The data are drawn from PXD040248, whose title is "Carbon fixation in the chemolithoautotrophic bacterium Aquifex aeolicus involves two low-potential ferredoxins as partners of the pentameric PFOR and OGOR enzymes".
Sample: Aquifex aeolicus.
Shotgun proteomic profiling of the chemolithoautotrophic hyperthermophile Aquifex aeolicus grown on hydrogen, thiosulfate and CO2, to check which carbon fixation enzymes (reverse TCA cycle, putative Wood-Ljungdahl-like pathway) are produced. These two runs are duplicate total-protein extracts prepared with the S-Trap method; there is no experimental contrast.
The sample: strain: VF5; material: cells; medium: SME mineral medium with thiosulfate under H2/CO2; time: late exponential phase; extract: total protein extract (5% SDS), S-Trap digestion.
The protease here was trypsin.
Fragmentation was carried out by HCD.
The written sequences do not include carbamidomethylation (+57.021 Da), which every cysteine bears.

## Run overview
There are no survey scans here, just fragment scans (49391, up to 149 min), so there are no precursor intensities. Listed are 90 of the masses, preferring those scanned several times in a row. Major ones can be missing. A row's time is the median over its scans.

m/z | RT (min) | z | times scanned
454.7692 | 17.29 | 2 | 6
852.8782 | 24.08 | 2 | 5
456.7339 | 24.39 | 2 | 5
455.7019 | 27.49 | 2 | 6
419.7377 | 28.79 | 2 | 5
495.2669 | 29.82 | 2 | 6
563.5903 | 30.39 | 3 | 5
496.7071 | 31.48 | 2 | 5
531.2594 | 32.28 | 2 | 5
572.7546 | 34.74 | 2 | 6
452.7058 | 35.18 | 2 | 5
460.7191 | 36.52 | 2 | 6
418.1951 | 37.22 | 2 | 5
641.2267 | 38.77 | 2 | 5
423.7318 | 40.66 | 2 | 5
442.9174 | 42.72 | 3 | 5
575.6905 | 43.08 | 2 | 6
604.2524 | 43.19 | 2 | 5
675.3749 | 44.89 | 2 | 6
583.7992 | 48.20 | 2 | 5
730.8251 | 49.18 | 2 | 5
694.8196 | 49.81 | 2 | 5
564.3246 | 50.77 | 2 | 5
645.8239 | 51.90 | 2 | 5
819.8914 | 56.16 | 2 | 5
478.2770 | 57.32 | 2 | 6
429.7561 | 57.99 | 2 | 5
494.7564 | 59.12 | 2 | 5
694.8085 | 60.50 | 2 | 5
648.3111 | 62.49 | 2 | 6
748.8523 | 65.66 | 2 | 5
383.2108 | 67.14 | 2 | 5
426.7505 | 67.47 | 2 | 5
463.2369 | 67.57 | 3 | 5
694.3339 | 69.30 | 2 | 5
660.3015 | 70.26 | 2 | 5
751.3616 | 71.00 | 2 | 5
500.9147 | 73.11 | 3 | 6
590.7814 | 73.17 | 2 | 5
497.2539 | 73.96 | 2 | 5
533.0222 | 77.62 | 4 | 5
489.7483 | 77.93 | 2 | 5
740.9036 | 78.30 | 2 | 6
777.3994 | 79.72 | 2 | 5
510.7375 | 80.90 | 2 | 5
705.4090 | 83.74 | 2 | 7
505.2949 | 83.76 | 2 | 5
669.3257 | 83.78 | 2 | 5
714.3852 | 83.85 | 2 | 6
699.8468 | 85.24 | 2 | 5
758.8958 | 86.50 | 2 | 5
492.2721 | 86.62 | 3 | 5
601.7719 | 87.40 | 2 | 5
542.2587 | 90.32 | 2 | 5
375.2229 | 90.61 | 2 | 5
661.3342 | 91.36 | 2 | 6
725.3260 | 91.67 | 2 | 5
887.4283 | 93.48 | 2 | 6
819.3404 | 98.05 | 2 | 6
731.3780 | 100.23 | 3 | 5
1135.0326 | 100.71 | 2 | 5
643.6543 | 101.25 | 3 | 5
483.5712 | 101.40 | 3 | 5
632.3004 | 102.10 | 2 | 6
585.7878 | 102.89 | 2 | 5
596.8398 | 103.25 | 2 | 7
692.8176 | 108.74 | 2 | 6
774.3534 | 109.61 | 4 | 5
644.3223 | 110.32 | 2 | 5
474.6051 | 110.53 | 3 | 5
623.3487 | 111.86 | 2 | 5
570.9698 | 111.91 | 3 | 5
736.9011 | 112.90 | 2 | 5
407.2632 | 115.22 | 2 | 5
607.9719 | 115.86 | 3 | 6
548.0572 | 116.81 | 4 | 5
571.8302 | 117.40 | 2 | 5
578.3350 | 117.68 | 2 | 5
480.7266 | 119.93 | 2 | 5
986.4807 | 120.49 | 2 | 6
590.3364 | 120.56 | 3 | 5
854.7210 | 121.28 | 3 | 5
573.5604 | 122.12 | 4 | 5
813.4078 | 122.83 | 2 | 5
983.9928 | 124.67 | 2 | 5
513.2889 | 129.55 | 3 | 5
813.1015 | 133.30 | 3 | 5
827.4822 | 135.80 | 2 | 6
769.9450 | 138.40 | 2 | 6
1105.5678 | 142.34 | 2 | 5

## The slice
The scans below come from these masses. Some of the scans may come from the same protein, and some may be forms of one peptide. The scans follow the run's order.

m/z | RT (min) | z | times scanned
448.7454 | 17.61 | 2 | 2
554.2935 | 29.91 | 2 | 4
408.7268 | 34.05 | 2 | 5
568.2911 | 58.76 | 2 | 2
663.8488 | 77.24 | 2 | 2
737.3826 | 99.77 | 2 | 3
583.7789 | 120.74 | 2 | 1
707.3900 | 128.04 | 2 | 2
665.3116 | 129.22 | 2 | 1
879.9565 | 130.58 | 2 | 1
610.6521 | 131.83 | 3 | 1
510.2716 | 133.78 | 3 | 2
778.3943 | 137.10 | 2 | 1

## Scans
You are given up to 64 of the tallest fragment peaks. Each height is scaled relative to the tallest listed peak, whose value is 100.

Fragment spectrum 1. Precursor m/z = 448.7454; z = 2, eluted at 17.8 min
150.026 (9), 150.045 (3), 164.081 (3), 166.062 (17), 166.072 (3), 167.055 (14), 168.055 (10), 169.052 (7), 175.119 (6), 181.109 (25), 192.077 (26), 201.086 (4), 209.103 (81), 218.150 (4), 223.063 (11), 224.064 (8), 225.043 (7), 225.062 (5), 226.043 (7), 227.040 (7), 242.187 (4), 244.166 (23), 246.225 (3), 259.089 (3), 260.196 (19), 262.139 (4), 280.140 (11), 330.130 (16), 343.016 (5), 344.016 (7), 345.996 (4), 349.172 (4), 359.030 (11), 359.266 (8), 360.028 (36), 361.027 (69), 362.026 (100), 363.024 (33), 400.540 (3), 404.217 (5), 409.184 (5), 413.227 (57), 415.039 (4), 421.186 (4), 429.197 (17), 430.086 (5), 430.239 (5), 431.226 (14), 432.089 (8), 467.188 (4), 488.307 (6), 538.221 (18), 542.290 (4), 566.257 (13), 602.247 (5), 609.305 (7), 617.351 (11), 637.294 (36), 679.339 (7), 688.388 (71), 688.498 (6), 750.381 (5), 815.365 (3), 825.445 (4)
Hits:
1) AHAEEVIK - 99%
Source protein: CoA-binding domain-containing protein (aq_1869, O67717)
Peak annotations:
150.026 9 n/a
150.045 3 n/a
164.081 3 n/a
166.062 17 n/a
166.072 3 n/a
167.055 14 n/a
168.055 10 n/a
169.052 7 n/a
175.119 6 n/a
181.109 25 a2
192.077 26 n/a
201.086 4 n/a
209.103 81 b2
218.150 4 n/a
223.063 11 n/a
224.064 8 n/a
225.043 7 n/a
225.062 5 n/a
226.043 7 n/a
227.040 7 n/a
242.187 4 y2-H2O
244.166 23 n/a
246.225 3 n/a
259.089 3 n/a
260.196 19 y2
262.139 4 n/a
280.140 11 b3
330.130 16 AEE internal
343.016 5 n/a
344.016 7 n/a
345.996 4 n/a
349.172 4 n/a
359.030 11 n/a
359.266 8 y3
360.028 36 n/a
361.027 69 n/a
362.026 100 n/a
363.024 33 n/a
400.540 3 n/a
404.217 5 y7-H2O^2+
409.184 5 b4
413.227 57 y7^2+
415.039 4 n/a
421.186 4 n/a
429.197 17 AEEV internal
430.086 5 n/a
430.239 5 n/a
431.226 14 n/a
432.089 8 n/a
467.188 4 HAEE internal
488.307 6 y4
538.221 18 b5
542.290 4 n/a
566.257 13 n/a
602.247 5 n/a
609.305 7 n/a
617.351 11 y5
637.294 36 b6
679.339 7 n/a
688.388 71 y6
688.498 6 n/a
750.381 5 b7
815.365 3 n/a
825.445 4 y7

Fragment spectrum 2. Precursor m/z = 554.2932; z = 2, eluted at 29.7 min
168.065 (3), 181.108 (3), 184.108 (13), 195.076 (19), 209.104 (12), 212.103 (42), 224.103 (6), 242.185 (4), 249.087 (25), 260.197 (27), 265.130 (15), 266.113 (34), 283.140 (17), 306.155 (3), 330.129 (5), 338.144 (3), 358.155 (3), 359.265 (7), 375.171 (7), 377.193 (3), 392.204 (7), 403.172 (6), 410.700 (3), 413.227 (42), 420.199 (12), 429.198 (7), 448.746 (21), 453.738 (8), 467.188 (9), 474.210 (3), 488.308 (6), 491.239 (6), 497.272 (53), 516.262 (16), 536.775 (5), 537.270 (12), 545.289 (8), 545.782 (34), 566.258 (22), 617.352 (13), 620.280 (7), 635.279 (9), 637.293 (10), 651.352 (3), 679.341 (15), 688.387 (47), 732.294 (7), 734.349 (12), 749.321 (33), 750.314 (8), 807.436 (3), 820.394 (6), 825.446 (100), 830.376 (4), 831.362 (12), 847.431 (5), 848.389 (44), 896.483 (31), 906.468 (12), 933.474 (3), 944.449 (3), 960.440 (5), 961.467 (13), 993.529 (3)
Relative to scan 1, this peptide measures about 211.10 Da heavier. The peaks in common include that scan's y2, y3, y4, y5, y6, y7 and y7^2+. Moved by the same mass: that scan's b2 to 420.20 (b4 here), b3 to 491.24 (b5 here), b4 to 620.28 (b6 here), b5 to 749.32 (b7 here), b6 to 848.39 (b8 here).
Hits:
1) NPAHAEEVIK - 99%
Source protein: CoA-binding domain-containing protein (aq_1869, O67717)
Peak annotations:
168.065 3 n/a
181.108 3 AH-CO internal
184.108 13 a2
195.076 19 b2-NH3
209.104 12 AH internal
212.103 42 b2
224.103 6 n/a
242.185 4 y2-H2O
249.087 25 n/a
260.197 27 y2
265.130 15 b3-H2O
266.113 34 b3-NH3
283.140 17 b3
306.155 3 PAH internal
330.129 5 AEE internal
338.144 3 HAE internal
358.155 3 n/a
359.265 7 y3
375.171 7 n/a
377.193 3 PAHA internal
392.204 7 a4
403.172 6 b4-NH3
410.700 3 n/a
413.227 42 y7^2+
420.199 12 b4
429.198 7 AEEV internal
448.746 21 y8^2+
453.738 8 n/a
467.188 9 HAEE internal
474.210 3 b5-NH3
488.308 6 y4
491.239 6 b5
497.272 53 y9^2+
516.262 16 n/a
536.775 5 n/a
537.270 12 n/a
545.289 8 prec-H2O^2+
545.782 34 prec-NH3^2+
566.258 22 n/a
617.352 13 y5
620.280 7 b6
635.279 9 PAHAEE internal
637.293 10 n/a
651.352 3 n/a
679.341 15 n/a
688.387 47 y6
732.294 7 b7-NH3
734.349 12 n/a
749.321 33 b7
750.314 8 n/a
807.436 3 y7-H2O
820.394 6 a8
825.446 100 y7
830.376 4 b8-H2O
831.362 12 b8-NH3
847.431 5 n/a
848.389 44 b8
896.483 31 y8
906.468 12 n/a
933.474 3 a9
944.449 3 b9-NH3
960.440 5 n/a
961.467 13 b9
993.529 3 y9

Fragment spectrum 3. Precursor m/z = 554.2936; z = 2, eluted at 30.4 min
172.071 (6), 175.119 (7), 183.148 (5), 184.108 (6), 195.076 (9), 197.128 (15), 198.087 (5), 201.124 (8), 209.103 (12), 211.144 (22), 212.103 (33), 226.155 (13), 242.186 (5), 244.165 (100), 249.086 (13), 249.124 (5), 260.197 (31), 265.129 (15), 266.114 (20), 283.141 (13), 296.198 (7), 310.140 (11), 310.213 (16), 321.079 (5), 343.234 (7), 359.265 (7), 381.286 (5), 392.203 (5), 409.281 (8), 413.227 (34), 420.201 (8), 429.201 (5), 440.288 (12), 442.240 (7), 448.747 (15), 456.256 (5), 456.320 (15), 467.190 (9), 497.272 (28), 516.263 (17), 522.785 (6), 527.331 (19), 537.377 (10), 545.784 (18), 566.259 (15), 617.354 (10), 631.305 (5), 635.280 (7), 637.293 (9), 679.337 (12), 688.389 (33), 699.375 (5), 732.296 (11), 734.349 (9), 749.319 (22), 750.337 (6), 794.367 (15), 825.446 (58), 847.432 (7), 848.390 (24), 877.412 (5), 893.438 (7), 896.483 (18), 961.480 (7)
Same precursor as scan 2. Shared peaks include scan 2's y3, y5, y6, y7, y7^2+, y8, y8^2+ and y9^2+.
Hits:
1) NPAHAEEVIK - 99%
Source protein: CoA-binding domain-containing protein (aq_1869, O67717)
Peak annotations:
172.071 6 n/a
175.119 7 n/a
183.148 5 n/a
184.108 6 a2
195.076 9 b2-NH3
197.128 15 n/a
198.087 5 n/a
201.124 8 n/a
209.103 12 AH internal
211.144 22 n/a
212.103 33 b2
226.155 13 n/a
242.186 5 y2-H2O
244.165 100 n/a
249.086 13 n/a
249.124 5 n/a
260.197 31 y2
265.129 15 b3-H2O
266.114 20 b3-NH3
283.141 13 b3
296.198 7 n/a
310.140 11 n/a
310.213 16 n/a
321.079 5 n/a
343.234 7 n/a
359.265 7 y3
381.286 5 n/a
392.203 5 a4
409.281 8 n/a
413.227 34 y7^2+
420.201 8 b4
429.201 5 AEEV internal
440.288 12 n/a
442.240 7 n/a
448.747 15 y8^2+
456.256 5 n/a
456.320 15 n/a
467.190 9 HAEE internal
497.272 28 y9^2+
516.263 17 n/a
522.785 6 n/a
527.331 19 n/a
537.377 10 n/a
545.784 18 prec-NH3^2+
566.259 15 n/a
617.354 10 y5
631.305 5 n/a
635.280 7 PAHAEE internal
637.293 9 n/a
679.337 12 n/a
688.389 33 y6
699.375 5 n/a
732.296 11 b7-NH3
734.349 9 n/a
749.319 22 b7
750.337 6 n/a
794.367 15 n/a
825.446 58 y7
847.432 7 n/a
848.390 24 b8
877.412 5 n/a
893.438 7 n/a
896.483 18 y8
961.480 7 b9

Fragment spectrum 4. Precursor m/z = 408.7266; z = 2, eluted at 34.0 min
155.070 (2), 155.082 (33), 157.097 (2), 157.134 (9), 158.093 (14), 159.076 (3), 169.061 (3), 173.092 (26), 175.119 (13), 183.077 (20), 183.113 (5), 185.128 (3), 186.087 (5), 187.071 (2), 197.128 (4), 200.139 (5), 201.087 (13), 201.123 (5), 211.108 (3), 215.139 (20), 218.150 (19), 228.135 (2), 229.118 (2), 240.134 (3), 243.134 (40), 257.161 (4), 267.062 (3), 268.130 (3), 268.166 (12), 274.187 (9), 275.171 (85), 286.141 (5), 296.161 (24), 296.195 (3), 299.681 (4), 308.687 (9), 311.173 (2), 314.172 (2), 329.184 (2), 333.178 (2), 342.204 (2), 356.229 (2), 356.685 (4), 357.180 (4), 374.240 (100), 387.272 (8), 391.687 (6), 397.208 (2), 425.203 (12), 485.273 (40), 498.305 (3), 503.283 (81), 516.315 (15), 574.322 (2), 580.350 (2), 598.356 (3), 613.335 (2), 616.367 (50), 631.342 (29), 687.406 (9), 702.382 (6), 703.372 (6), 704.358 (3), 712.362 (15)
Hits:
1) EALEVGAK - 99%
Source protein: CoA-binding domain-containing protein (aq_1869, O67717)
Peak annotations:
155.070 2 n/a
155.082 33 n/a
157.097 2 VG internal
157.134 9 AL-CO internal
158.093 14 n/a
159.076 3 n/a
169.061 3 n/a
173.092 26 a2
175.119 13 n/a
183.077 20 b2-H2O
183.113 5 n/a
185.128 3 AL internal
186.087 5 n/a
187.071 2 n/a
197.128 4 n/a
200.139 5 y2-H2O
201.087 13 b2
201.123 5 y2-NH3
211.108 3 EV-H2O internal
215.139 20 LE-CO internal
218.150 19 y2
228.135 2 VGA internal
229.118 2 EV internal
240.134 3 n/a
243.134 40 LE internal
257.161 4 y3-H2O
267.062 3 n/a
268.130 3 EVG-H2O internal
268.166 12 n/a
274.187 9 n/a
275.171 85 y3
286.141 5 EVG internal
296.161 24 b3-H2O
296.195 3 n/a
299.681 4 y6-H2O^2+
308.687 9 y6^2+
311.173 2 n/a
314.172 2 b3
329.184 2 n/a
333.178 2 n/a
342.204 2 LEV internal
356.229 2 y4-H2O
356.685 4 n/a
357.180 4 EVGA internal
374.240 100 y4
387.272 8 n/a
391.687 6 n/a
397.208 2 n/a
425.203 12 b4-H2O
485.273 40 y5-H2O
498.305 3 n/a
503.283 81 y5
516.315 15 n/a
574.322 2 n/a
580.350 2 n/a
598.356 3 y6-H2O
613.335 2 n/a
616.367 50 y6
631.342 29 n/a
687.406 9 y7
702.382 6 n/a
703.372 6 n/a
704.358 3 n/a
712.362 15 n/a

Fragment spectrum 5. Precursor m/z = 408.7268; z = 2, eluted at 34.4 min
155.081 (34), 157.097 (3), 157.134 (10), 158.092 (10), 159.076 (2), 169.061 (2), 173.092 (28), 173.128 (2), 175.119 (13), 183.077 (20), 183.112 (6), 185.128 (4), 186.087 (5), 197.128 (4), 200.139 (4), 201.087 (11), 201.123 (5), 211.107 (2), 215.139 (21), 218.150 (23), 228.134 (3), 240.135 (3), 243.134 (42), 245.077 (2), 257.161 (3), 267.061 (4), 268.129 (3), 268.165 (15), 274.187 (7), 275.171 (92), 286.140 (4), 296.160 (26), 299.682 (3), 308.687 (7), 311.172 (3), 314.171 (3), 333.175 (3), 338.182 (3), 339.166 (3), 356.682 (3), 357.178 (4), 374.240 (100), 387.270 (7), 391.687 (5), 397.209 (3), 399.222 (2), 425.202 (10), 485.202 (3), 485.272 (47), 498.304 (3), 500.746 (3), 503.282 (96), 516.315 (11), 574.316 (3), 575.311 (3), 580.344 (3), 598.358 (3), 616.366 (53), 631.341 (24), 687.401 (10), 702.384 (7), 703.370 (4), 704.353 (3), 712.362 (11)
The same precursor as scan 4 and at about the same time. Shared peaks include scan 4's b3, y2, y3, y4, y5, y6, y6^2+ and y7.
Hits:
1) EALEVGAK - 99%
Source protein: CoA-binding domain-containing protein (aq_1869, O67717)
Peak annotations:
155.081 34 n/a
157.097 3 VG internal
157.134 10 AL-CO internal
158.092 10 n/a
159.076 2 n/a
169.061 2 n/a
173.092 28 a2
173.128 2 n/a
175.119 13 n/a
183.077 20 b2-H2O
183.112 6 n/a
185.128 4 AL internal
186.087 5 n/a
197.128 4 n/a
200.139 4 y2-H2O
201.087 11 b2
201.123 5 y2-NH3
211.107 2 n/a
215.139 21 LE-CO internal
218.150 23 y2
228.134 3 VGA internal
240.135 3 n/a
243.134 42 LE internal
245.077 2 n/a
257.161 3 y3-H2O
267.061 4 n/a
268.129 3 EVG-H2O internal
268.165 15 n/a
274.187 7 n/a
275.171 92 y3
286.140 4 EVG internal
296.160 26 b3-H2O
299.682 3 y6-H2O^2+
308.687 7 y6^2+
311.172 3 n/a
314.171 3 b3
333.175 3 n/a
338.182 3 n/a
339.166 3 n/a
356.682 3 n/a
357.178 4 EVGA internal
374.240 100 y4
387.270 7 n/a
391.687 5 n/a
397.209 3 n/a
399.222 2 LEVG internal
425.202 10 b4-H2O
485.202 3 n/a
485.272 47 y5-H2O
498.304 3 n/a
500.746 3 n/a
503.282 96 y5
516.315 11 n/a
574.316 3 n/a
575.311 3 n/a
580.344 3 n/a
598.358 3 y6-H2O
616.366 53 y6
631.341 24 n/a
687.401 10 y7
702.384 7 n/a
703.370 4 n/a
704.353 3 n/a
712.362 11 n/a

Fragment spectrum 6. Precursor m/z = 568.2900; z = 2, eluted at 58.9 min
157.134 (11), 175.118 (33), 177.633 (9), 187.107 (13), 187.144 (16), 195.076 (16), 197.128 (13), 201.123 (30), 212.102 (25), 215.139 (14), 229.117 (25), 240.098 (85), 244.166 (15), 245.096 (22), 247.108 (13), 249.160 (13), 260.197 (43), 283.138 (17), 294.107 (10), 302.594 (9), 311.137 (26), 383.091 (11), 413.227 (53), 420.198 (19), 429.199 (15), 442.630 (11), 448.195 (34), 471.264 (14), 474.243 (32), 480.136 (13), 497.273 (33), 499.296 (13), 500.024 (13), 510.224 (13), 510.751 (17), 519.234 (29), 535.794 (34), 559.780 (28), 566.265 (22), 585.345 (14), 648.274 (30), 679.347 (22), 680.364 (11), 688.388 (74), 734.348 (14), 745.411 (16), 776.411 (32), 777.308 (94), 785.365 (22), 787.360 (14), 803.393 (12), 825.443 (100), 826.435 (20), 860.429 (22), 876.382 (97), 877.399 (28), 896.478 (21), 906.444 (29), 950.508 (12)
Relative to scan 3, this peptide measures about 27.99 Da heavier. Recurring here: scan 3's y2, y6, y7, y7^2+, y8 and y9^2+. Moved by the same mass: scan 3's b2 to 240.10, b3 to 311.14, b4 to 448.20, b8 to 876.38.
Hits:
1) (+27.99)-NPAHAEEVIK - 85%
Source protein: CoA-binding domain-containing protein (aq_1869, O67717)
Peak annotations:
157.134 11 n/a
175.118 33 n/a
177.633 9 n/a
187.107 13 n/a
187.144 16 n/a
195.076 16 n/a
197.128 13 n/a
201.123 30 EV-CO internal
212.102 25 a2
215.139 14 n/a
229.117 25 EV internal
240.098 85 b2
244.166 15 n/a
245.096 22 n/a
247.108 13 n/a
249.160 13 n/a
260.197 43 y2
283.138 17 a3
294.107 10 b3-NH3
302.594 9 n/a
311.137 26 b3
383.091 11 n/a
413.227 53 y7^2+
420.198 19 a4
429.199 15 AEEV internal
442.630 11 n/a
448.195 34 b4
471.264 14 n/a
474.243 32 n/a
480.136 13 n/a
497.273 33 y9^2+
499.296 13 n/a
500.024 13 n/a
510.224 13 n/a
510.751 17 n/a
519.234 29 b5
535.794 34 n/a
559.780 28 prec-NH3^2+
566.265 22 n/a
585.345 14 n/a
648.274 30 b6
679.347 22 n/a
680.364 11 n/a
688.388 74 y6
734.348 14 n/a
745.411 16 n/a
776.411 32 n/a
777.308 94 n/a
785.365 22 n/a
787.360 14 n/a
803.393 12 n/a
825.443 100 y7
826.435 20 n/a
860.429 22 n/a
876.382 97 b8
877.399 28 n/a
896.478 21 y8
906.444 29 n/a
950.508 12 n/a

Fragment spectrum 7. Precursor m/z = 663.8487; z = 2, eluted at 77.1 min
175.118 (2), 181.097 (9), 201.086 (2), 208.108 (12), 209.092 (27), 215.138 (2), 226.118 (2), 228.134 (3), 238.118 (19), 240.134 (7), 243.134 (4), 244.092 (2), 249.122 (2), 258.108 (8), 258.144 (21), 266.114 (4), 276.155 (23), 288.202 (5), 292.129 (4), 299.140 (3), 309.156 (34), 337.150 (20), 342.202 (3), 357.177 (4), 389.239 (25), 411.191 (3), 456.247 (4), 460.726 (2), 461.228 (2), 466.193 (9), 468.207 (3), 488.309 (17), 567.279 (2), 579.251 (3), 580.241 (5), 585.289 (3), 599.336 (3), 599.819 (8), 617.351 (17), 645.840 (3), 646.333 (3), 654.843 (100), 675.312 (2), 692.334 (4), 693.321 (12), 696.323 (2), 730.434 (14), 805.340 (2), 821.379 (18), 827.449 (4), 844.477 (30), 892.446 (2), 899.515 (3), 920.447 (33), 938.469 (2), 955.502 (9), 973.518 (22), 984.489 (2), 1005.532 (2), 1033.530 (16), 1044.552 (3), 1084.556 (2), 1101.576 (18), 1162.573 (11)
Hits:
1) QPGAENLEVIEK - 99%
Source protein: CoA-binding domain-containing protein (aq_1869, O67717)
Peak annotations:
175.118 2 n/a
181.097 9 n/a
201.086 2 AE internal
208.108 12 b2-H2O
209.092 27 b2-NH3
215.138 2 LE-CO internal
226.118 2 b2
228.134 3 NL internal
238.118 19 n/a
240.134 7 n/a
243.134 4 LE internal
244.092 2 EN internal
249.122 2 n/a
258.108 8 GAE internal
258.144 21 y2-H2O
266.114 4 b3-NH3
276.155 23 y2
288.202 5 n/a
292.129 4 n/a
299.140 3 n/a
309.156 34 n/a
337.150 20 b4-NH3
342.202 3 LEV internal
357.177 4 ENL internal
389.239 25 y3
411.191 3 n/a
456.247 4 NLEV internal
460.726 2 n/a
461.228 2 n/a
466.193 9 b5-NH3
468.207 3 n/a
488.309 17 y4
567.279 2 n/a
579.251 3 b6-H2O
580.241 5 b6-NH3
585.289 3 n/a
599.336 3 y5-H2O
599.819 8 y11^2+
617.351 17 y5
645.840 3 n/a
646.333 3 n/a
654.843 100 prec-H2O^2+
675.312 2 n/a
692.334 4 b7-H2O
693.321 12 b7-NH3
696.323 2 n/a
730.434 14 y6
805.340 2 n/a
821.379 18 b8-H2O
827.449 4 y7-NH3
844.477 30 y7
892.446 2 n/a
899.515 3 n/a
920.447 33 b9-H2O
938.469 2 n/a
955.502 9 y8-H2O
973.518 22 y8
984.489 2 n/a
1005.532 2 n/a
1033.530 16 b10-H2O
1044.552 3 y9
1084.556 2 y10-NH3
1101.576 18 y10
1162.573 11 b11-H2O

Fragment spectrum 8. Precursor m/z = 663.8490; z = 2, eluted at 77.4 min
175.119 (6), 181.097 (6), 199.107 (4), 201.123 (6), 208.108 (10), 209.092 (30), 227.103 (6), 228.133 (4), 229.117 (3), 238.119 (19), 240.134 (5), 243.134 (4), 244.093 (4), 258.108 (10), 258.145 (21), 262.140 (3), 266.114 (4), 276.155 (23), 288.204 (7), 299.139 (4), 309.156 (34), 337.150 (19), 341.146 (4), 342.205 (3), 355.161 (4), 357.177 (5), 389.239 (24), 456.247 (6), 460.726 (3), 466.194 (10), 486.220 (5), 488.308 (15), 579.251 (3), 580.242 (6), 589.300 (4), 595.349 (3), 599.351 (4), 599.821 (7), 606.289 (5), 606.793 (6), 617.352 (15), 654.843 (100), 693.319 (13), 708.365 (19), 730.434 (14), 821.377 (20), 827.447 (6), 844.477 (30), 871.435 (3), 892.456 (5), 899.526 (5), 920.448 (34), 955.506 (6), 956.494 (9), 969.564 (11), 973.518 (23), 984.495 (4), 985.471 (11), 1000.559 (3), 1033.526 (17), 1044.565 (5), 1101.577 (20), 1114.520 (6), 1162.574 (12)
Same precursor as scan 7 and at about the same time. Shared peaks include that scan's y4, y5, y6, y7, y8, y9, y10 and y11^2+.
Hits:
1) QPGAENLEVIEK - 99%
Source protein: CoA-binding domain-containing protein (aq_1869, O67717)
Peak annotations:
175.119 6 n/a
181.097 6 n/a
199.107 4 n/a
201.123 6 EV-CO internal
208.108 10 b2-H2O
209.092 30 b2-NH3
227.103 6 n/a
228.133 4 NL internal
229.117 3 EV internal
238.119 19 n/a
240.134 5 n/a
243.134 4 LE internal
244.093 4 EN internal
258.108 10 GAE internal
258.145 21 y2-H2O
262.140 3 n/a
266.114 4 b3-NH3
276.155 23 y2
288.204 7 n/a
299.139 4 n/a
309.156 34 n/a
337.150 19 b4-NH3
341.146 4 n/a
342.205 3 LEV internal
355.161 4 PGAE internal
357.177 5 ENL internal
389.239 24 y3
456.247 6 NLEV internal
460.726 3 n/a
466.194 10 b5-NH3
486.220 5 ENLE internal
488.308 15 y4
579.251 3 b6-H2O
580.242 6 b6-NH3
589.300 4 n/a
595.349 3 n/a
599.351 4 n/a
599.821 7 y11^2+
606.289 5 n/a
606.793 6 n/a
617.352 15 y5
654.843 100 prec-H2O^2+
693.319 13 b7-NH3
708.365 19 n/a
730.434 14 y6
821.377 20 b8-H2O
827.447 6 y7-NH3
844.477 30 y7
871.435 3 n/a
892.456 5 n/a
899.526 5 n/a
920.448 34 b9-H2O
955.506 6 y8-H2O
956.494 9 y8-NH3
969.564 11 n/a
973.518 23 y8
984.495 4 n/a
985.471 11 n/a
1000.559 3 n/a
1033.526 17 b10-H2O
1044.565 5 y9
1101.577 20 y10
1114.520 6 n/a
1162.574 12 b11-H2O

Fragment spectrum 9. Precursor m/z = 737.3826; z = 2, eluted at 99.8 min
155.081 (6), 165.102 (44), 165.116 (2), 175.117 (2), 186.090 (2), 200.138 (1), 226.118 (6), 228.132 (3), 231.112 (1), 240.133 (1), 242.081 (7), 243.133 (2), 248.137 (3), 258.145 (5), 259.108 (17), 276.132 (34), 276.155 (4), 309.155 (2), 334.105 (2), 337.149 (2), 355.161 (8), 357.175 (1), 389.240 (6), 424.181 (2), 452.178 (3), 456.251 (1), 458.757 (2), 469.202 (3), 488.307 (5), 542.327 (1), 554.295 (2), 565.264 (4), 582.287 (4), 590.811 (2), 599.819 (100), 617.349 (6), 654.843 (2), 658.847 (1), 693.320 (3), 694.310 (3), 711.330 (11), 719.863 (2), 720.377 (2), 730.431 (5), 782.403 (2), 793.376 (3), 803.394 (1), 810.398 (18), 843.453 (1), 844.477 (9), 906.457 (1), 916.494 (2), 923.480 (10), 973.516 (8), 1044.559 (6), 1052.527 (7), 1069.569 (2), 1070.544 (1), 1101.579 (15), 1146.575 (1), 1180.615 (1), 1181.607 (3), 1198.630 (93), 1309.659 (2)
Against scan 8, this peptide measures about 147.07 Da heavier. The peaks in common include that scan's y4, y5, y6, y7, y8, y9, y10 and y11^2+.
Hits:
1) FQPGAENLEVIEK - 99%
Source protein: CoA-binding domain-containing protein (aq_1869, O67717)
Peak annotations:
155.081 6 PG internal
165.102 44 n/a
165.116 2 n/a
175.117 2 n/a
186.090 2 n/a
200.138 1 NL-CO internal
226.118 6 QP internal
228.132 3 NL internal
231.112 1 n/a
240.133 1 n/a
242.081 7 n/a
243.133 2 LE internal
248.137 3 a2
258.145 5 y2-H2O
259.108 17 b2-NH3
276.132 34 b2
276.155 4 y2
309.155 2 n/a
334.105 2 n/a
337.149 2 n/a
355.161 8 PGAE internal
357.175 1 ENL internal
389.240 6 y3
424.181 2 n/a
452.178 3 n/a
456.251 1 n/a
458.757 2 n/a
469.202 3 PGAEN internal
488.307 5 y4
542.327 1 n/a
554.295 2 n/a
565.264 4 n/a
582.287 4 PGAENL internal
590.811 2 y11-H2O^2+
599.819 100 y11^2+
617.349 6 y5
654.843 2 y12-H2O^2+
658.847 1 n/a
693.320 3 n/a
694.310 3 n/a
711.330 11 n/a
719.863 2 n/a
720.377 2 n/a
730.431 5 y6
782.403 2 n/a
793.376 3 n/a
803.394 1 n/a
810.398 18 n/a
843.453 1 n/a
844.477 9 y7
906.457 1 n/a
916.494 2 n/a
923.480 10 n/a
973.516 8 y8
1044.559 6 y9
1052.527 7 n/a
1069.569 2 n/a
1070.544 1 n/a
1101.579 15 y10
1146.575 1 n/a
1180.615 1 n/a
1181.607 3 n/a
1198.630 93 n/a
1309.659 2 n/a

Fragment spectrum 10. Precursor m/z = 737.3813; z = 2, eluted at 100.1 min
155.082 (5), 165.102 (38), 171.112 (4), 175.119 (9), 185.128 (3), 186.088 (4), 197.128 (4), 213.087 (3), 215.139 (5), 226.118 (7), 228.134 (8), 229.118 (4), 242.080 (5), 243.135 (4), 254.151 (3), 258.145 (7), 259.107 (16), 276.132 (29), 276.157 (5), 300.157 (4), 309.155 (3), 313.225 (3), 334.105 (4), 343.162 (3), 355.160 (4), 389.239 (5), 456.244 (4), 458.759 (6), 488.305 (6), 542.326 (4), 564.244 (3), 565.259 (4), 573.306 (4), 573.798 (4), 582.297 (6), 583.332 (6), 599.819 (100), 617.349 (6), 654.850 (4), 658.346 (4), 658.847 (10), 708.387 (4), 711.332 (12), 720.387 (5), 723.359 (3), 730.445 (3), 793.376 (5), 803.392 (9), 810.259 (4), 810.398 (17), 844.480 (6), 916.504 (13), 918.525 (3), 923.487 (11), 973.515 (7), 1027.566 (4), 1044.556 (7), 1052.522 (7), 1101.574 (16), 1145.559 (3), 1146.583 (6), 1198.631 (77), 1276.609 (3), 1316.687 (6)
The same precursor as scan 9 and at about the same time. Recurring here: that scan's y4, y5, y6, y7, y8, y9, y10 and y11^2+.
Hits:
1) FQPGAENLEVIEK - 99%
Source protein: CoA-binding domain-containing protein (aq_1869, O67717)
Peak annotations:
155.082 5 PG internal
165.102 38 n/a
171.112 4 n/a
175.119 9 n/a
185.128 3 n/a
186.088 4 n/a
197.128 4 n/a
213.087 3 n/a
215.139 5 LE-CO internal
226.118 7 QP internal
228.134 8 NL internal
229.118 4 EV internal
242.080 5 n/a
243.135 4 LE internal
254.151 3 n/a
258.145 7 y2-H2O
259.107 16 b2-NH3
276.132 29 b2
276.157 5 y2
300.157 4 n/a
309.155 3 n/a
313.225 3 n/a
334.105 4 n/a
343.162 3 n/a
355.160 4 PGAE internal
389.239 5 y3
456.244 4 NLEV internal
458.759 6 n/a
488.305 6 y4
542.326 4 n/a
564.244 3 n/a
565.259 4 n/a
573.306 4 n/a
573.798 4 n/a
582.297 6 n/a
583.332 6 n/a
599.819 100 y11^2+
617.349 6 y5
654.850 4 y12-H2O^2+
658.346 4 n/a
658.847 10 n/a
708.387 4 n/a
711.332 12 n/a
720.387 5 n/a
723.359 3 n/a
730.445 3 y6
793.376 5 n/a
803.392 9 n/a
810.259 4 n/a
810.398 17 n/a
844.480 6 y7
916.504 13 n/a
918.525 3 n/a
923.487 11 n/a
973.515 7 y8
1027.566 4 n/a
1044.556 7 y9
1052.522 7 n/a
1101.574 16 y10
1145.559 3 n/a
1146.583 6 n/a
1198.631 77 b11
1276.609 3 n/a
1316.687 6 n/a

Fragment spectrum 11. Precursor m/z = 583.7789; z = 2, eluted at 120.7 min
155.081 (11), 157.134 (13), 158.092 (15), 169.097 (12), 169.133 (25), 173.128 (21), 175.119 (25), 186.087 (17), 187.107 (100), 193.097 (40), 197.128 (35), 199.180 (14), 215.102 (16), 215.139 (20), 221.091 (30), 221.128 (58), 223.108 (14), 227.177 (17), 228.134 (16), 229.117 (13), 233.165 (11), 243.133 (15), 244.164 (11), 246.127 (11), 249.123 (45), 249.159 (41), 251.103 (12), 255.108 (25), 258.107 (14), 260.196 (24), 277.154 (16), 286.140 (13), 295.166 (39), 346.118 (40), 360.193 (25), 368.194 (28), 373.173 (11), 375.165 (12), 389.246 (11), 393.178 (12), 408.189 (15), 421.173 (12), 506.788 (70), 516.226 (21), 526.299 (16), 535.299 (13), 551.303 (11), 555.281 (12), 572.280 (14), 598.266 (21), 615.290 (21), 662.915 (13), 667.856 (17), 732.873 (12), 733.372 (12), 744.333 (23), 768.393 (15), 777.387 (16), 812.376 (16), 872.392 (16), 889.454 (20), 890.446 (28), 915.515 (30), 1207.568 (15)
Hits:
1) NACIGVEAGYL - 99%
Source protein: CoA-binding domain-containing protein (aq_1869, O67717)
Peak annotations:
155.081 11 n/a
157.134 13 n/a
158.092 15 a2
169.097 12 n/a
169.133 25 n/a
173.128 21 n/a
175.119 25 n/a
186.087 17 b2
187.107 100 n/a
193.097 40 n/a
197.128 35 n/a
199.180 14 n/a
215.102 16 n/a
215.139 20 n/a
221.091 30 n/a
221.128 58 n/a
223.108 14 n/a
227.177 17 n/a
228.134 16 n/a
229.117 13 n/a
233.165 11 n/a
243.133 15 n/a
244.164 11 n/a
246.127 11 n/a
249.123 45 n/a
249.159 41 n/a
251.103 12 n/a
255.108 25 n/a
258.107 14 n/a
260.196 24 n/a
277.154 16 y2-H2O
286.140 13 n/a
295.166 39 y2
346.118 40 b3
360.193 25 n/a
368.194 28 n/a
373.173 11 n/a
375.165 12 n/a
389.246 11 n/a
393.178 12 n/a
408.189 15 n/a
421.173 12 n/a
506.788 70 n/a
516.226 21 b5
526.299 16 n/a
535.299 13 n/a
551.303 11 n/a
555.281 12 n/a
572.280 14 n/a
598.266 21 b6-NH3
615.290 21 b6
662.915 13 n/a
667.856 17 n/a
732.873 12 n/a
733.372 12 n/a
744.333 23 b7
768.393 15 n/a
777.387 16 n/a
812.376 16 n/a
872.392 16 b9
889.454 20 n/a
890.446 28 n/a
915.515 30 n/a
1207.568 15 n/a

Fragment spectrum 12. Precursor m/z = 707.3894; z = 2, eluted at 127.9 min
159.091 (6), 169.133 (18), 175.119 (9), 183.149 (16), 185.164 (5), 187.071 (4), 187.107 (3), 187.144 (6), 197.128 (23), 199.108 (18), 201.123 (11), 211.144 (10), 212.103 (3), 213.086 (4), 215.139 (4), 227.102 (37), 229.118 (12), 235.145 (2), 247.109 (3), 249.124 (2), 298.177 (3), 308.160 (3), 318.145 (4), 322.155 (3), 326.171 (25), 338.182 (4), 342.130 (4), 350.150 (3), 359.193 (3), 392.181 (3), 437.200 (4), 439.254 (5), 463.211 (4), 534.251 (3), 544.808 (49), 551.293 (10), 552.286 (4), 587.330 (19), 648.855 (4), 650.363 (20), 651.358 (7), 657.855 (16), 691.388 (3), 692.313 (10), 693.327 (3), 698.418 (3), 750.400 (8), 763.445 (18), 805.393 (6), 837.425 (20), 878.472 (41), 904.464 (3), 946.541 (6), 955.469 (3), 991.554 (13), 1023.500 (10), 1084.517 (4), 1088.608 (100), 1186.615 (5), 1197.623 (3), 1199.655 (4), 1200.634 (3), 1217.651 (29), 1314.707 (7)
Hits:
1) VPEPIDIVNVYR - 99%
Source protein: CoA-binding domain-containing protein (aq_1869, O67717)
Peak annotations:
159.091 6 n/a
169.133 18 a2
175.119 9 y1
183.149 16 PI-CO internal
185.164 5 n/a
187.071 4 n/a
187.107 3 n/a
187.144 6 n/a
197.128 23 b2
199.108 18 PE-CO internal
201.123 11 ID-CO internal
211.144 10 PI internal
212.103 3 n/a
213.086 4 n/a
215.139 4 n/a
227.102 37 PE internal
229.118 12 ID internal
235.145 2 n/a
247.109 3 n/a
249.124 2 n/a
298.177 3 a3
308.160 3 b3-H2O
318.145 4 n/a
322.155 3 n/a
326.171 25 b3
338.182 4 y2
342.130 4 n/a
350.150 3 n/a
359.193 3 n/a
392.181 3 n/a
437.200 4 n/a
439.254 5 PIDI internal
463.211 4 n/a
534.251 3 n/a
544.808 49 y9^2+
551.293 10 y4
552.286 4 n/a
587.330 19 n/a
648.855 4 y11-H2O^2+
650.363 20 y5
651.358 7 n/a
657.855 16 y11^2+
691.388 3 n/a
692.313 10 n/a
693.327 3 n/a
698.418 3 n/a
750.400 8 n/a
763.445 18 y6
805.393 6 n/a
837.425 20 n/a
878.472 41 y7
904.464 3 n/a
946.541 6 n/a
955.469 3 n/a
991.554 13 y8
1023.500 10 n/a
1084.517 4 n/a
1088.608 100 y9
1186.615 5 n/a
1197.623 3 n/a
1199.655 4 n/a
1200.634 3 y10-NH3
1217.651 29 y10
1314.707 7 y11

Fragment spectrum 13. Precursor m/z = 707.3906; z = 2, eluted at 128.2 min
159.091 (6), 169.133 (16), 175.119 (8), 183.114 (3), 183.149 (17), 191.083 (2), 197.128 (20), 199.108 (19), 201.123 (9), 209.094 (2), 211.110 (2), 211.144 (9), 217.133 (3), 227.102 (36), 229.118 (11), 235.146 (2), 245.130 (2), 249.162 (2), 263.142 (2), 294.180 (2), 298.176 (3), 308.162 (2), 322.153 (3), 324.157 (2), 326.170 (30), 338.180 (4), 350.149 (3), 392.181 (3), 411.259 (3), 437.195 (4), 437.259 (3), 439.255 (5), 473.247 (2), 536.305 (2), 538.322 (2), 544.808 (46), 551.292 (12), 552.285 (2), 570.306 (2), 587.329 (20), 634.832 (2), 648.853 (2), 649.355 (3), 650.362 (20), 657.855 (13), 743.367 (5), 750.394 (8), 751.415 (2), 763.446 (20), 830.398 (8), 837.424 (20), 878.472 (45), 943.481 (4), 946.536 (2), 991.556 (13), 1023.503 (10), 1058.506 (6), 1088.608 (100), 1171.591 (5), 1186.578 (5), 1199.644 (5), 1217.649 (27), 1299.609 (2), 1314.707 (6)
Same precursor as scan 12 and at about the same time. The peaks in common include that scan's y6, y7, y8, y9, y9^2+, y10, y11 and y11^2+.
Hits:
1) VPEPIDIVNVYR - 99%
Source protein: CoA-binding domain-containing protein (aq_1869, O67717)
Peak annotations:
159.091 6 n/a
169.133 16 a2
175.119 8 y1
183.114 3 n/a
183.149 17 PI-CO internal
191.083 2 n/a
197.128 20 b2
199.108 19 PE-CO internal
201.123 9 ID-CO internal
209.094 2 PE-H2O internal
211.110 2 n/a
211.144 9 PI internal
217.133 3 n/a
227.102 36 PE internal
229.118 11 ID internal
235.146 2 n/a
245.130 2 n/a
249.162 2 n/a
263.142 2 n/a
294.180 2 n/a
298.176 3 a3
308.162 2 b3-H2O
322.153 3 n/a
324.157 2 PEP internal
326.170 30 b3
338.180 4 y2
350.149 3 n/a
392.181 3 n/a
411.259 3 n/a
437.195 4 n/a
437.259 3 n/a
439.255 5 PIDI internal
473.247 2 n/a
536.305 2 b5
538.322 2 PIDIV internal
544.808 46 y9^2+
551.292 12 y4
552.285 2 n/a
570.306 2 n/a
587.329 20 n/a
634.832 2 n/a
648.853 2 y11-H2O^2+
649.355 3 y11-H2O^2+ isotope
650.362 20 y5
657.855 13 y11^2+
743.367 5 n/a
750.394 8 n/a
751.415 2 n/a
763.446 20 y6
830.398 8 n/a
837.424 20 n/a
878.472 45 y7
943.481 4 n/a
946.536 2 n/a
991.556 13 y8
1023.503 10 n/a
1058.506 6 n/a
1088.608 100 y9
1171.591 5 n/a
1186.578 5 n/a
1199.644 5 y10-H2O
1217.649 27 y10
1299.609 2 n/a
1314.707 6 y11

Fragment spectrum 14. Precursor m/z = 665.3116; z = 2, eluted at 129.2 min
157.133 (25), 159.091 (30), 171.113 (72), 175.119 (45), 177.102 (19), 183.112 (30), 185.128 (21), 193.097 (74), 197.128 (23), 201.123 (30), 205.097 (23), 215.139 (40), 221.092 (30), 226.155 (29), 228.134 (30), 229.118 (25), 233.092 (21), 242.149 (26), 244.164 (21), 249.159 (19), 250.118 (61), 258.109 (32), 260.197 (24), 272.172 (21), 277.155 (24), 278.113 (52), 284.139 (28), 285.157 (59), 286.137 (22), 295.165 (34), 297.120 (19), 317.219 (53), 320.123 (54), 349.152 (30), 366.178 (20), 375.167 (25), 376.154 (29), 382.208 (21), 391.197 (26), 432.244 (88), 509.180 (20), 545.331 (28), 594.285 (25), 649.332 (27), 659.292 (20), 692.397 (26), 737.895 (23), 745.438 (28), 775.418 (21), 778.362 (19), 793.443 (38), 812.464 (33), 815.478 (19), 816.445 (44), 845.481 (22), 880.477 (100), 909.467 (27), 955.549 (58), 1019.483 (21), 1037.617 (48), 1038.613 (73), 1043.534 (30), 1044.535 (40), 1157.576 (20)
Compared with scan 11, the neutral mass is about 163.07 Da heavier. The peaks in common include that scan's y2. Shifted by that mass: scan 11's b2 to 349.15 (b3 here), b3 to 509.18 (b4 here), b6 to 778.36 (b7 here).
Hits:
1) YNACIGVEAGYL - 75%
Source protein: CoA-binding domain-containing protein (aq_1869, O67717), if the peptide is right
Peak annotations:
157.133 25 n/a
159.091 30 n/a
171.113 72 n/a
175.119 45 n/a
177.102 19 n/a
183.112 30 n/a
185.128 21 n/a
193.097 74 n/a
197.128 23 n/a
201.123 30 n/a
205.097 23 n/a
215.139 40 n/a
221.092 30 n/a
226.155 29 n/a
228.134 30 n/a
229.118 25 n/a
233.092 21 n/a
242.149 26 n/a
244.164 21 n/a
249.159 19 n/a
250.118 61 a2
258.109 32 n/a
260.197 24 n/a
272.172 21 n/a
277.155 24 y2-H2O
278.113 52 b2
284.139 28 n/a
285.157 59 n/a
286.137 22 n/a
295.165 34 y2
297.120 19 n/a
317.219 53 n/a
320.123 54 n/a
349.152 30 b3
366.178 20 n/a
375.167 25 n/a
376.154 29 n/a
382.208 21 n/a
391.197 26 n/a
432.244 88 n/a
509.180 20 b4
545.331 28 n/a
594.285 25 n/a
649.332 27 n/a
659.292 20 n/a
692.397 26 n/a
737.895 23 n/a
745.438 28 n/a
775.418 21 n/a
778.362 19 b7
793.443 38 n/a
812.464 33 n/a
815.478 19 n/a
816.445 44 n/a
845.481 22 n/a
880.477 100 n/a
909.467 27 n/a
955.549 58 n/a
1019.483 21 n/a
1037.617 48 n/a
1038.613 73 n/a
1043.534 30 n/a
1044.535 40 n/a
1157.576 20 n/a

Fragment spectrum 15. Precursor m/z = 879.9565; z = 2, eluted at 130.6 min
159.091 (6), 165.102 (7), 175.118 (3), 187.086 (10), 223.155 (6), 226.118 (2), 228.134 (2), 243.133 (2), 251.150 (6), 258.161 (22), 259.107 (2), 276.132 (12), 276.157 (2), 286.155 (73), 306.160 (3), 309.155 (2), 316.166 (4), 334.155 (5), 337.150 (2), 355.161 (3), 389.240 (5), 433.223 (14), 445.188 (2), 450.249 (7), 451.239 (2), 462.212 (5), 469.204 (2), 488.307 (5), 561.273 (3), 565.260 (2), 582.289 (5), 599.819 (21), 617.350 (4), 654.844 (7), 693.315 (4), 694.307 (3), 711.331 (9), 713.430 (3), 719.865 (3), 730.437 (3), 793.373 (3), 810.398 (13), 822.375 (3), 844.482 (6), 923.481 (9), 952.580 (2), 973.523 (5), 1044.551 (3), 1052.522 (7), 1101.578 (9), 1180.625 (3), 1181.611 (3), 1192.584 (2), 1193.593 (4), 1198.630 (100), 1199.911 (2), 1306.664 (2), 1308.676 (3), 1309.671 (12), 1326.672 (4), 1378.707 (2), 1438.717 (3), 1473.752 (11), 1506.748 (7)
Compared with scan 9, the neutral mass is about 285.15 Da heavier. Shared peaks include scan 9's y4, y5, y6, y7, y8, y9, y10 and y11^2+. Shifted by that mass: scan 9's b2 to 561.27 (b4 here).
Hits:
1) VWFQPGAENLEVIEK - 99%
Source protein: CoA-binding domain-containing protein (aq_1869, O67717)
Peak annotations:
159.091 6 imm. W
165.102 7 n/a
175.118 3 n/a
187.086 10 n/a
223.155 6 n/a
226.118 2 QP internal
228.134 2 NL internal
243.133 2 LE internal
251.150 6 n/a
258.161 22 a2
259.107 2 n/a
276.132 12 FQ internal
276.157 2 y2
286.155 73 b2
306.160 3 WF-CO internal
309.155 2 n/a
316.166 4 n/a
334.155 5 WF internal
337.150 2 n/a
355.161 3 PGAE internal
389.240 5 y3
433.223 14 b3
445.188 2 n/a
450.249 7 n/a
451.239 2 n/a
462.212 5 WFQ internal
469.204 2 PGAEN internal
488.307 5 y4
561.273 3 b4
565.260 2 n/a
582.289 5 PGAENL internal
599.819 21 y11^2+
617.350 4 y5
654.844 7 y12-H2O^2+
693.315 4 n/a
694.307 3 n/a
711.331 9 n/a
713.430 3 n/a
719.865 3 n/a
730.437 3 y6
793.373 3 n/a
810.398 13 n/a
822.375 3 n/a
844.482 6 y7
923.481 9 n/a
952.580 2 n/a
973.523 5 y8
1044.551 3 y9
1052.522 7 n/a
1101.578 9 y10
1180.625 3 y11-H2O
1181.611 3 y11-NH3
1192.584 2 n/a
1193.593 4 n/a
1198.630 100 y11
1199.911 2 n/a
1306.664 2 n/a
1308.676 3 y12-H2O
1309.671 12 y12-NH3
1326.672 4 y12
1378.707 2 n/a
1438.717 3 n/a
1473.752 11 y13
1506.748 7 n/a

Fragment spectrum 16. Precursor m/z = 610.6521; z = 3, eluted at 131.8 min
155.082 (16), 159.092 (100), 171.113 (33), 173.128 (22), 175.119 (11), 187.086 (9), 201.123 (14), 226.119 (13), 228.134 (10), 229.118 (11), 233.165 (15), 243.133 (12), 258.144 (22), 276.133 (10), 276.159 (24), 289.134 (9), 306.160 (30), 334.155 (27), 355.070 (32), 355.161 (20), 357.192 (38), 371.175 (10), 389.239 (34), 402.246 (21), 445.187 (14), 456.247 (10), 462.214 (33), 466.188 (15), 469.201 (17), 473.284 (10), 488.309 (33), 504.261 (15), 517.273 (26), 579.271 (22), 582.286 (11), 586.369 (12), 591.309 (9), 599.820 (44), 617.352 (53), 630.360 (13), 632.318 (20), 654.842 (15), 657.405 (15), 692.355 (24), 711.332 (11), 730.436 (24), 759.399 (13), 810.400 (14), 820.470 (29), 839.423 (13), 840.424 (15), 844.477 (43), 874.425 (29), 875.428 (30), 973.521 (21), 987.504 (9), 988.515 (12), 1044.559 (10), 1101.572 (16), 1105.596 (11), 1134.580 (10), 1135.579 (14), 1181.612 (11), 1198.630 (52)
Against scan 15, this peptide measures about 71.04 Da heavier. The peaks in common include scan 15's y5, y6, y7, y8, y9, y10, y11 and y11^2+. Shifted by that mass: scan 15's b2 to 357.19 (b3 here), b3 to 504.26 (b4 here), b4 to 632.32 (b5 here).
Hits:
1) AVWFQPGAENLEVIEK - 99%
Source protein: CoA-binding domain-containing protein (aq_1869, O67717)
Peak annotations:
155.082 16 PG internal
159.092 100 imm. W
171.113 33 b2
173.128 22 n/a
175.119 11 n/a
187.086 9 n/a
201.123 14 EV-CO internal
226.119 13 QP internal
228.134 10 NL internal
229.118 11 EV internal
233.165 15 n/a
243.133 12 LE internal
258.144 22 y2-H2O
276.133 10 FQ internal
276.159 24 y2
289.134 9 n/a
306.160 30 WF-CO internal
334.155 27 WF internal
355.070 32 n/a
355.161 20 PGAE internal
357.192 38 b3
371.175 10 n/a
389.239 34 y3
402.246 21 n/a
445.187 14 n/a
456.247 10 NLEV internal
462.214 33 WFQ internal
466.188 15 n/a
469.201 17 PGAEN internal
473.284 10 n/a
488.309 33 y4
504.261 15 b4
517.273 26 n/a
579.271 22 n/a
582.286 11 PGAENL internal
586.369 12 n/a
591.309 9 y11-NH3^2+
599.820 44 y11^2+
617.352 53 y5
630.360 13 n/a
632.318 20 b5
654.842 15 y12-H2O^2+
657.405 15 n/a
692.355 24 n/a
711.332 11 n/a
730.436 24 y6
759.399 13 n/a
810.400 14 n/a
820.470 29 n/a
839.423 13 b8-H2O
840.424 15 n/a
844.477 43 y7
874.425 29 n/a
875.428 30 n/a
973.521 21 y8
987.504 9 n/a
988.515 12 n/a
1044.559 10 y9
1101.572 16 y10
1105.596 11 n/a
1134.580 10 n/a
1135.579 14 n/a
1181.612 11 y11-NH3
1198.630 52 y11
Probable co-eluting peptide: HAPCIIFIDEIDAVGR, 3+, precursor 609.31. Ions: 175.12 y1 | 402.25 y4 | 466.19 b4 | 517.27 y5 | 579.27 b5 | 630.36 y6 | 692.36 b6 | 759.40 y7 | 874.43 y8 | 1134.58 y10

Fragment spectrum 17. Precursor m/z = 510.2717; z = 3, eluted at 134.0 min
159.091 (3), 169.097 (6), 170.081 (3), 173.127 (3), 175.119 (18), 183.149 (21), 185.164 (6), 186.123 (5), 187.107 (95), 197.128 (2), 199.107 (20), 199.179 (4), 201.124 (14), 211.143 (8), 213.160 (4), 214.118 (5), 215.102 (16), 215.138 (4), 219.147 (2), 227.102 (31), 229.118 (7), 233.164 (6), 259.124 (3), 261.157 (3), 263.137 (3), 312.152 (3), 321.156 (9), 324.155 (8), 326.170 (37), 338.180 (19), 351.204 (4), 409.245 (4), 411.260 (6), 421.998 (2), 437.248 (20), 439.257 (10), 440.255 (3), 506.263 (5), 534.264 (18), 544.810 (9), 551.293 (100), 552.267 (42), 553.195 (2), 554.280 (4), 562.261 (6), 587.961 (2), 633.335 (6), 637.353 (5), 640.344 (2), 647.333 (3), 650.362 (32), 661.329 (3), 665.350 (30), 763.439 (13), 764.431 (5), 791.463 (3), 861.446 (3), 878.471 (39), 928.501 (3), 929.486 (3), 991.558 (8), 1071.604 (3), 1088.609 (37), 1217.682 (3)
Compared with scan 13, this peptide measures about 115.03 Da heavier. Shared peaks include that scan's y2, y4, y5, y6, y7, y8, y9 and y9^2+. Moved by the same mass: that scan's b2 to 312.15 (b3 here).
Hits:
1) DVPEPIDIVNVYR - 99%
Source protein: CoA-binding domain-containing protein (aq_1869, O67717)
Peak annotations:
159.091 3 n/a
169.097 6 n/a
170.081 3 n/a
173.127 3 n/a
175.119 18 y1
183.149 21 PI-CO internal
185.164 6 IV-CO internal
186.123 5 VN-CO internal
187.107 95 a2
197.128 2 VP internal
199.107 20 PE-CO internal
199.179 4 n/a
201.124 14 ID-CO internal
211.143 8 PI internal
213.160 4 IV internal
214.118 5 VN internal
215.102 16 b2
215.138 4 n/a
219.147 2 n/a
227.102 31 PE internal
229.118 7 ID internal
233.164 6 n/a
259.124 3 n/a
261.157 3 n/a
263.137 3 VY internal
312.152 3 b3
321.156 9 y2-NH3
324.155 8 PEP internal
326.170 37 VPE internal
338.180 19 y2
351.204 4 n/a
409.245 4 n/a
411.260 6 n/a
421.998 2 n/a
437.248 20 y3
439.257 10 PIDI internal
440.255 3 n/a
506.263 5 n/a
534.264 18 y4-NH3
544.810 9 y9^2+
551.293 100 y4
552.267 42 PEPID internal
553.195 2 n/a
554.280 4 n/a
562.261 6 n/a
587.961 2 n/a
633.335 6 n/a
637.353 5 n/a
640.344 2 n/a
647.333 3 n/a
650.362 32 y5
661.329 3 n/a
665.350 30 PEPIDI internal
763.439 13 y6
764.431 5 n/a
791.463 3 n/a
861.446 3 n/a
878.471 39 y7
928.501 3 n/a
929.486 3 n/a
991.558 8 y8
1071.604 3 n/a
1088.609 37 y9
1217.682 3 n/a

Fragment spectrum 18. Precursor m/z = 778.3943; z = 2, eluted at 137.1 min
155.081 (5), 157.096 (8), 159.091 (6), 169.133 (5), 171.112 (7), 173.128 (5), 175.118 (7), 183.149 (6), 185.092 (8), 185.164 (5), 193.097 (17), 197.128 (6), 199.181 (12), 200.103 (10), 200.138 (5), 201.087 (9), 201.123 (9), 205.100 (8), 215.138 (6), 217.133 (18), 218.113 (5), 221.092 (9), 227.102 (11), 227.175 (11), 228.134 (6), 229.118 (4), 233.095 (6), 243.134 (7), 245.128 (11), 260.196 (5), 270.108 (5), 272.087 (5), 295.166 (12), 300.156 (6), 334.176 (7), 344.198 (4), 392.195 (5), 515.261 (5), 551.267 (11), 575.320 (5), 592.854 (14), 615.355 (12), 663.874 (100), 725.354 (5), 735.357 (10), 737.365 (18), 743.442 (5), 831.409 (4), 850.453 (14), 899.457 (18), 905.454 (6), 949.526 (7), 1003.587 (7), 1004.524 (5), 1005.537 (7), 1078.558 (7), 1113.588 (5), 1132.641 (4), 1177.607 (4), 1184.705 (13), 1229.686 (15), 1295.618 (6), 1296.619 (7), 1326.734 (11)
Against scan 11, this peptide measures about 389.23 Da heavier. The peaks in common include scan 11's y2. Shifted by that mass: scan 11's b2 to 575.32 (b5 here), b3 to 735.36 (b6 here), b5 to 905.45 (b8 here), b6 to 1004.52 (b9 here).
Hits:
1) IIYNACIGVEAGYL - 90%
Source protein: CoA-binding domain-containing protein (aq_1869, O67717)
Peak annotations:
155.081 5 n/a
157.096 8 n/a
159.091 6 n/a
169.133 5 n/a
171.112 7 n/a
173.128 5 n/a
175.118 7 n/a
183.149 6 n/a
185.092 8 n/a
185.164 5 n/a
193.097 17 n/a
197.128 6 n/a
199.181 12 a2
200.103 10 n/a
200.138 5 n/a
201.087 9 n/a
201.123 9 n/a
205.100 8 n/a
215.138 6 n/a
217.133 18 n/a
218.113 5 n/a
221.092 9 n/a
227.102 11 n/a
227.175 11 b2
228.134 6 n/a
229.118 4 n/a
233.095 6 n/a
243.134 7 n/a
245.128 11 n/a
260.196 5 n/a
270.108 5 n/a
272.087 5 n/a
295.166 12 y2
300.156 6 n/a
334.176 7 y3-H2O
344.198 4 n/a
392.195 5 n/a
515.261 5 n/a
551.267 11 n/a
575.320 5 b5
592.854 14 n/a
615.355 12 n/a
663.874 100 n/a
725.354 5 n/a
735.357 10 b6
737.365 18 n/a
743.442 5 n/a
831.409 4 b7-NH3
850.453 14 n/a
899.457 18 n/a
905.454 6 b8
949.526 7 n/a
1003.587 7 n/a
1004.524 5 b9
1005.537 7 n/a
1078.558 7 n/a
1113.588 5 n/a
1132.641 4 n/a
1177.607 4 n/a
1184.705 13 n/a
1229.686 15 n/a
1295.618 6 n/a
1296.619 7 n/a
1326.734 11 n/a

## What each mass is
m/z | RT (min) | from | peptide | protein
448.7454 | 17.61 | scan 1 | AHAEEVIK | CoA-binding domain-containing protein (O67717)
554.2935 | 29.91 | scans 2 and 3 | NPAHAEEVIK | CoA-binding domain-containing protein (O67717)
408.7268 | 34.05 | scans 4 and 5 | EALEVGAK | CoA-binding domain-containing protein (O67717)
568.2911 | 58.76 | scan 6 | (+27.99)-NPAHAEEVIK | CoA-binding domain-containing protein (O67717)
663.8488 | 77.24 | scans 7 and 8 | QPGAENLEVIEK | CoA-binding domain-containing protein (O67717)
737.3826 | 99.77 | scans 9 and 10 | FQPGAENLEVIEK | CoA-binding domain-containing protein (O67717)
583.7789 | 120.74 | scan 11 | NACIGVEAGYL | CoA-binding domain-containing protein (O67717)
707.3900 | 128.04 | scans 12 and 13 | VPEPIDIVNVYR | CoA-binding domain-containing protein (O67717)
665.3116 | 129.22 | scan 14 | YNACIGVEAGYL (uncertain) | CoA-binding domain-containing protein (O67717), if the peptide is right
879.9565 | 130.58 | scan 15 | VWFQPGAENLEVIEK | CoA-binding domain-containing protein (O67717)
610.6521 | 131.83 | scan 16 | AVWFQPGAENLEVIEK | CoA-binding domain-containing protein (O67717)
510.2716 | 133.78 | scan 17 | DVPEPIDIVNVYR | CoA-binding domain-containing protein (O67717)
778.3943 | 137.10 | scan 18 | IIYNACIGVEAGYL | CoA-binding domain-containing protein (O67717)

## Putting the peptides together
- Scans 1, 2, 3, 4, 5, 6, 7, 8, 9, 10, 11, 12, 13, 15, 16, 17 and 18: 11 peptides of CoA-binding domain-containing protein (aq_1869, O67717). These scans cover residues 71-117 and 124-137 of its 137 residues. Scan 14 may belong here too.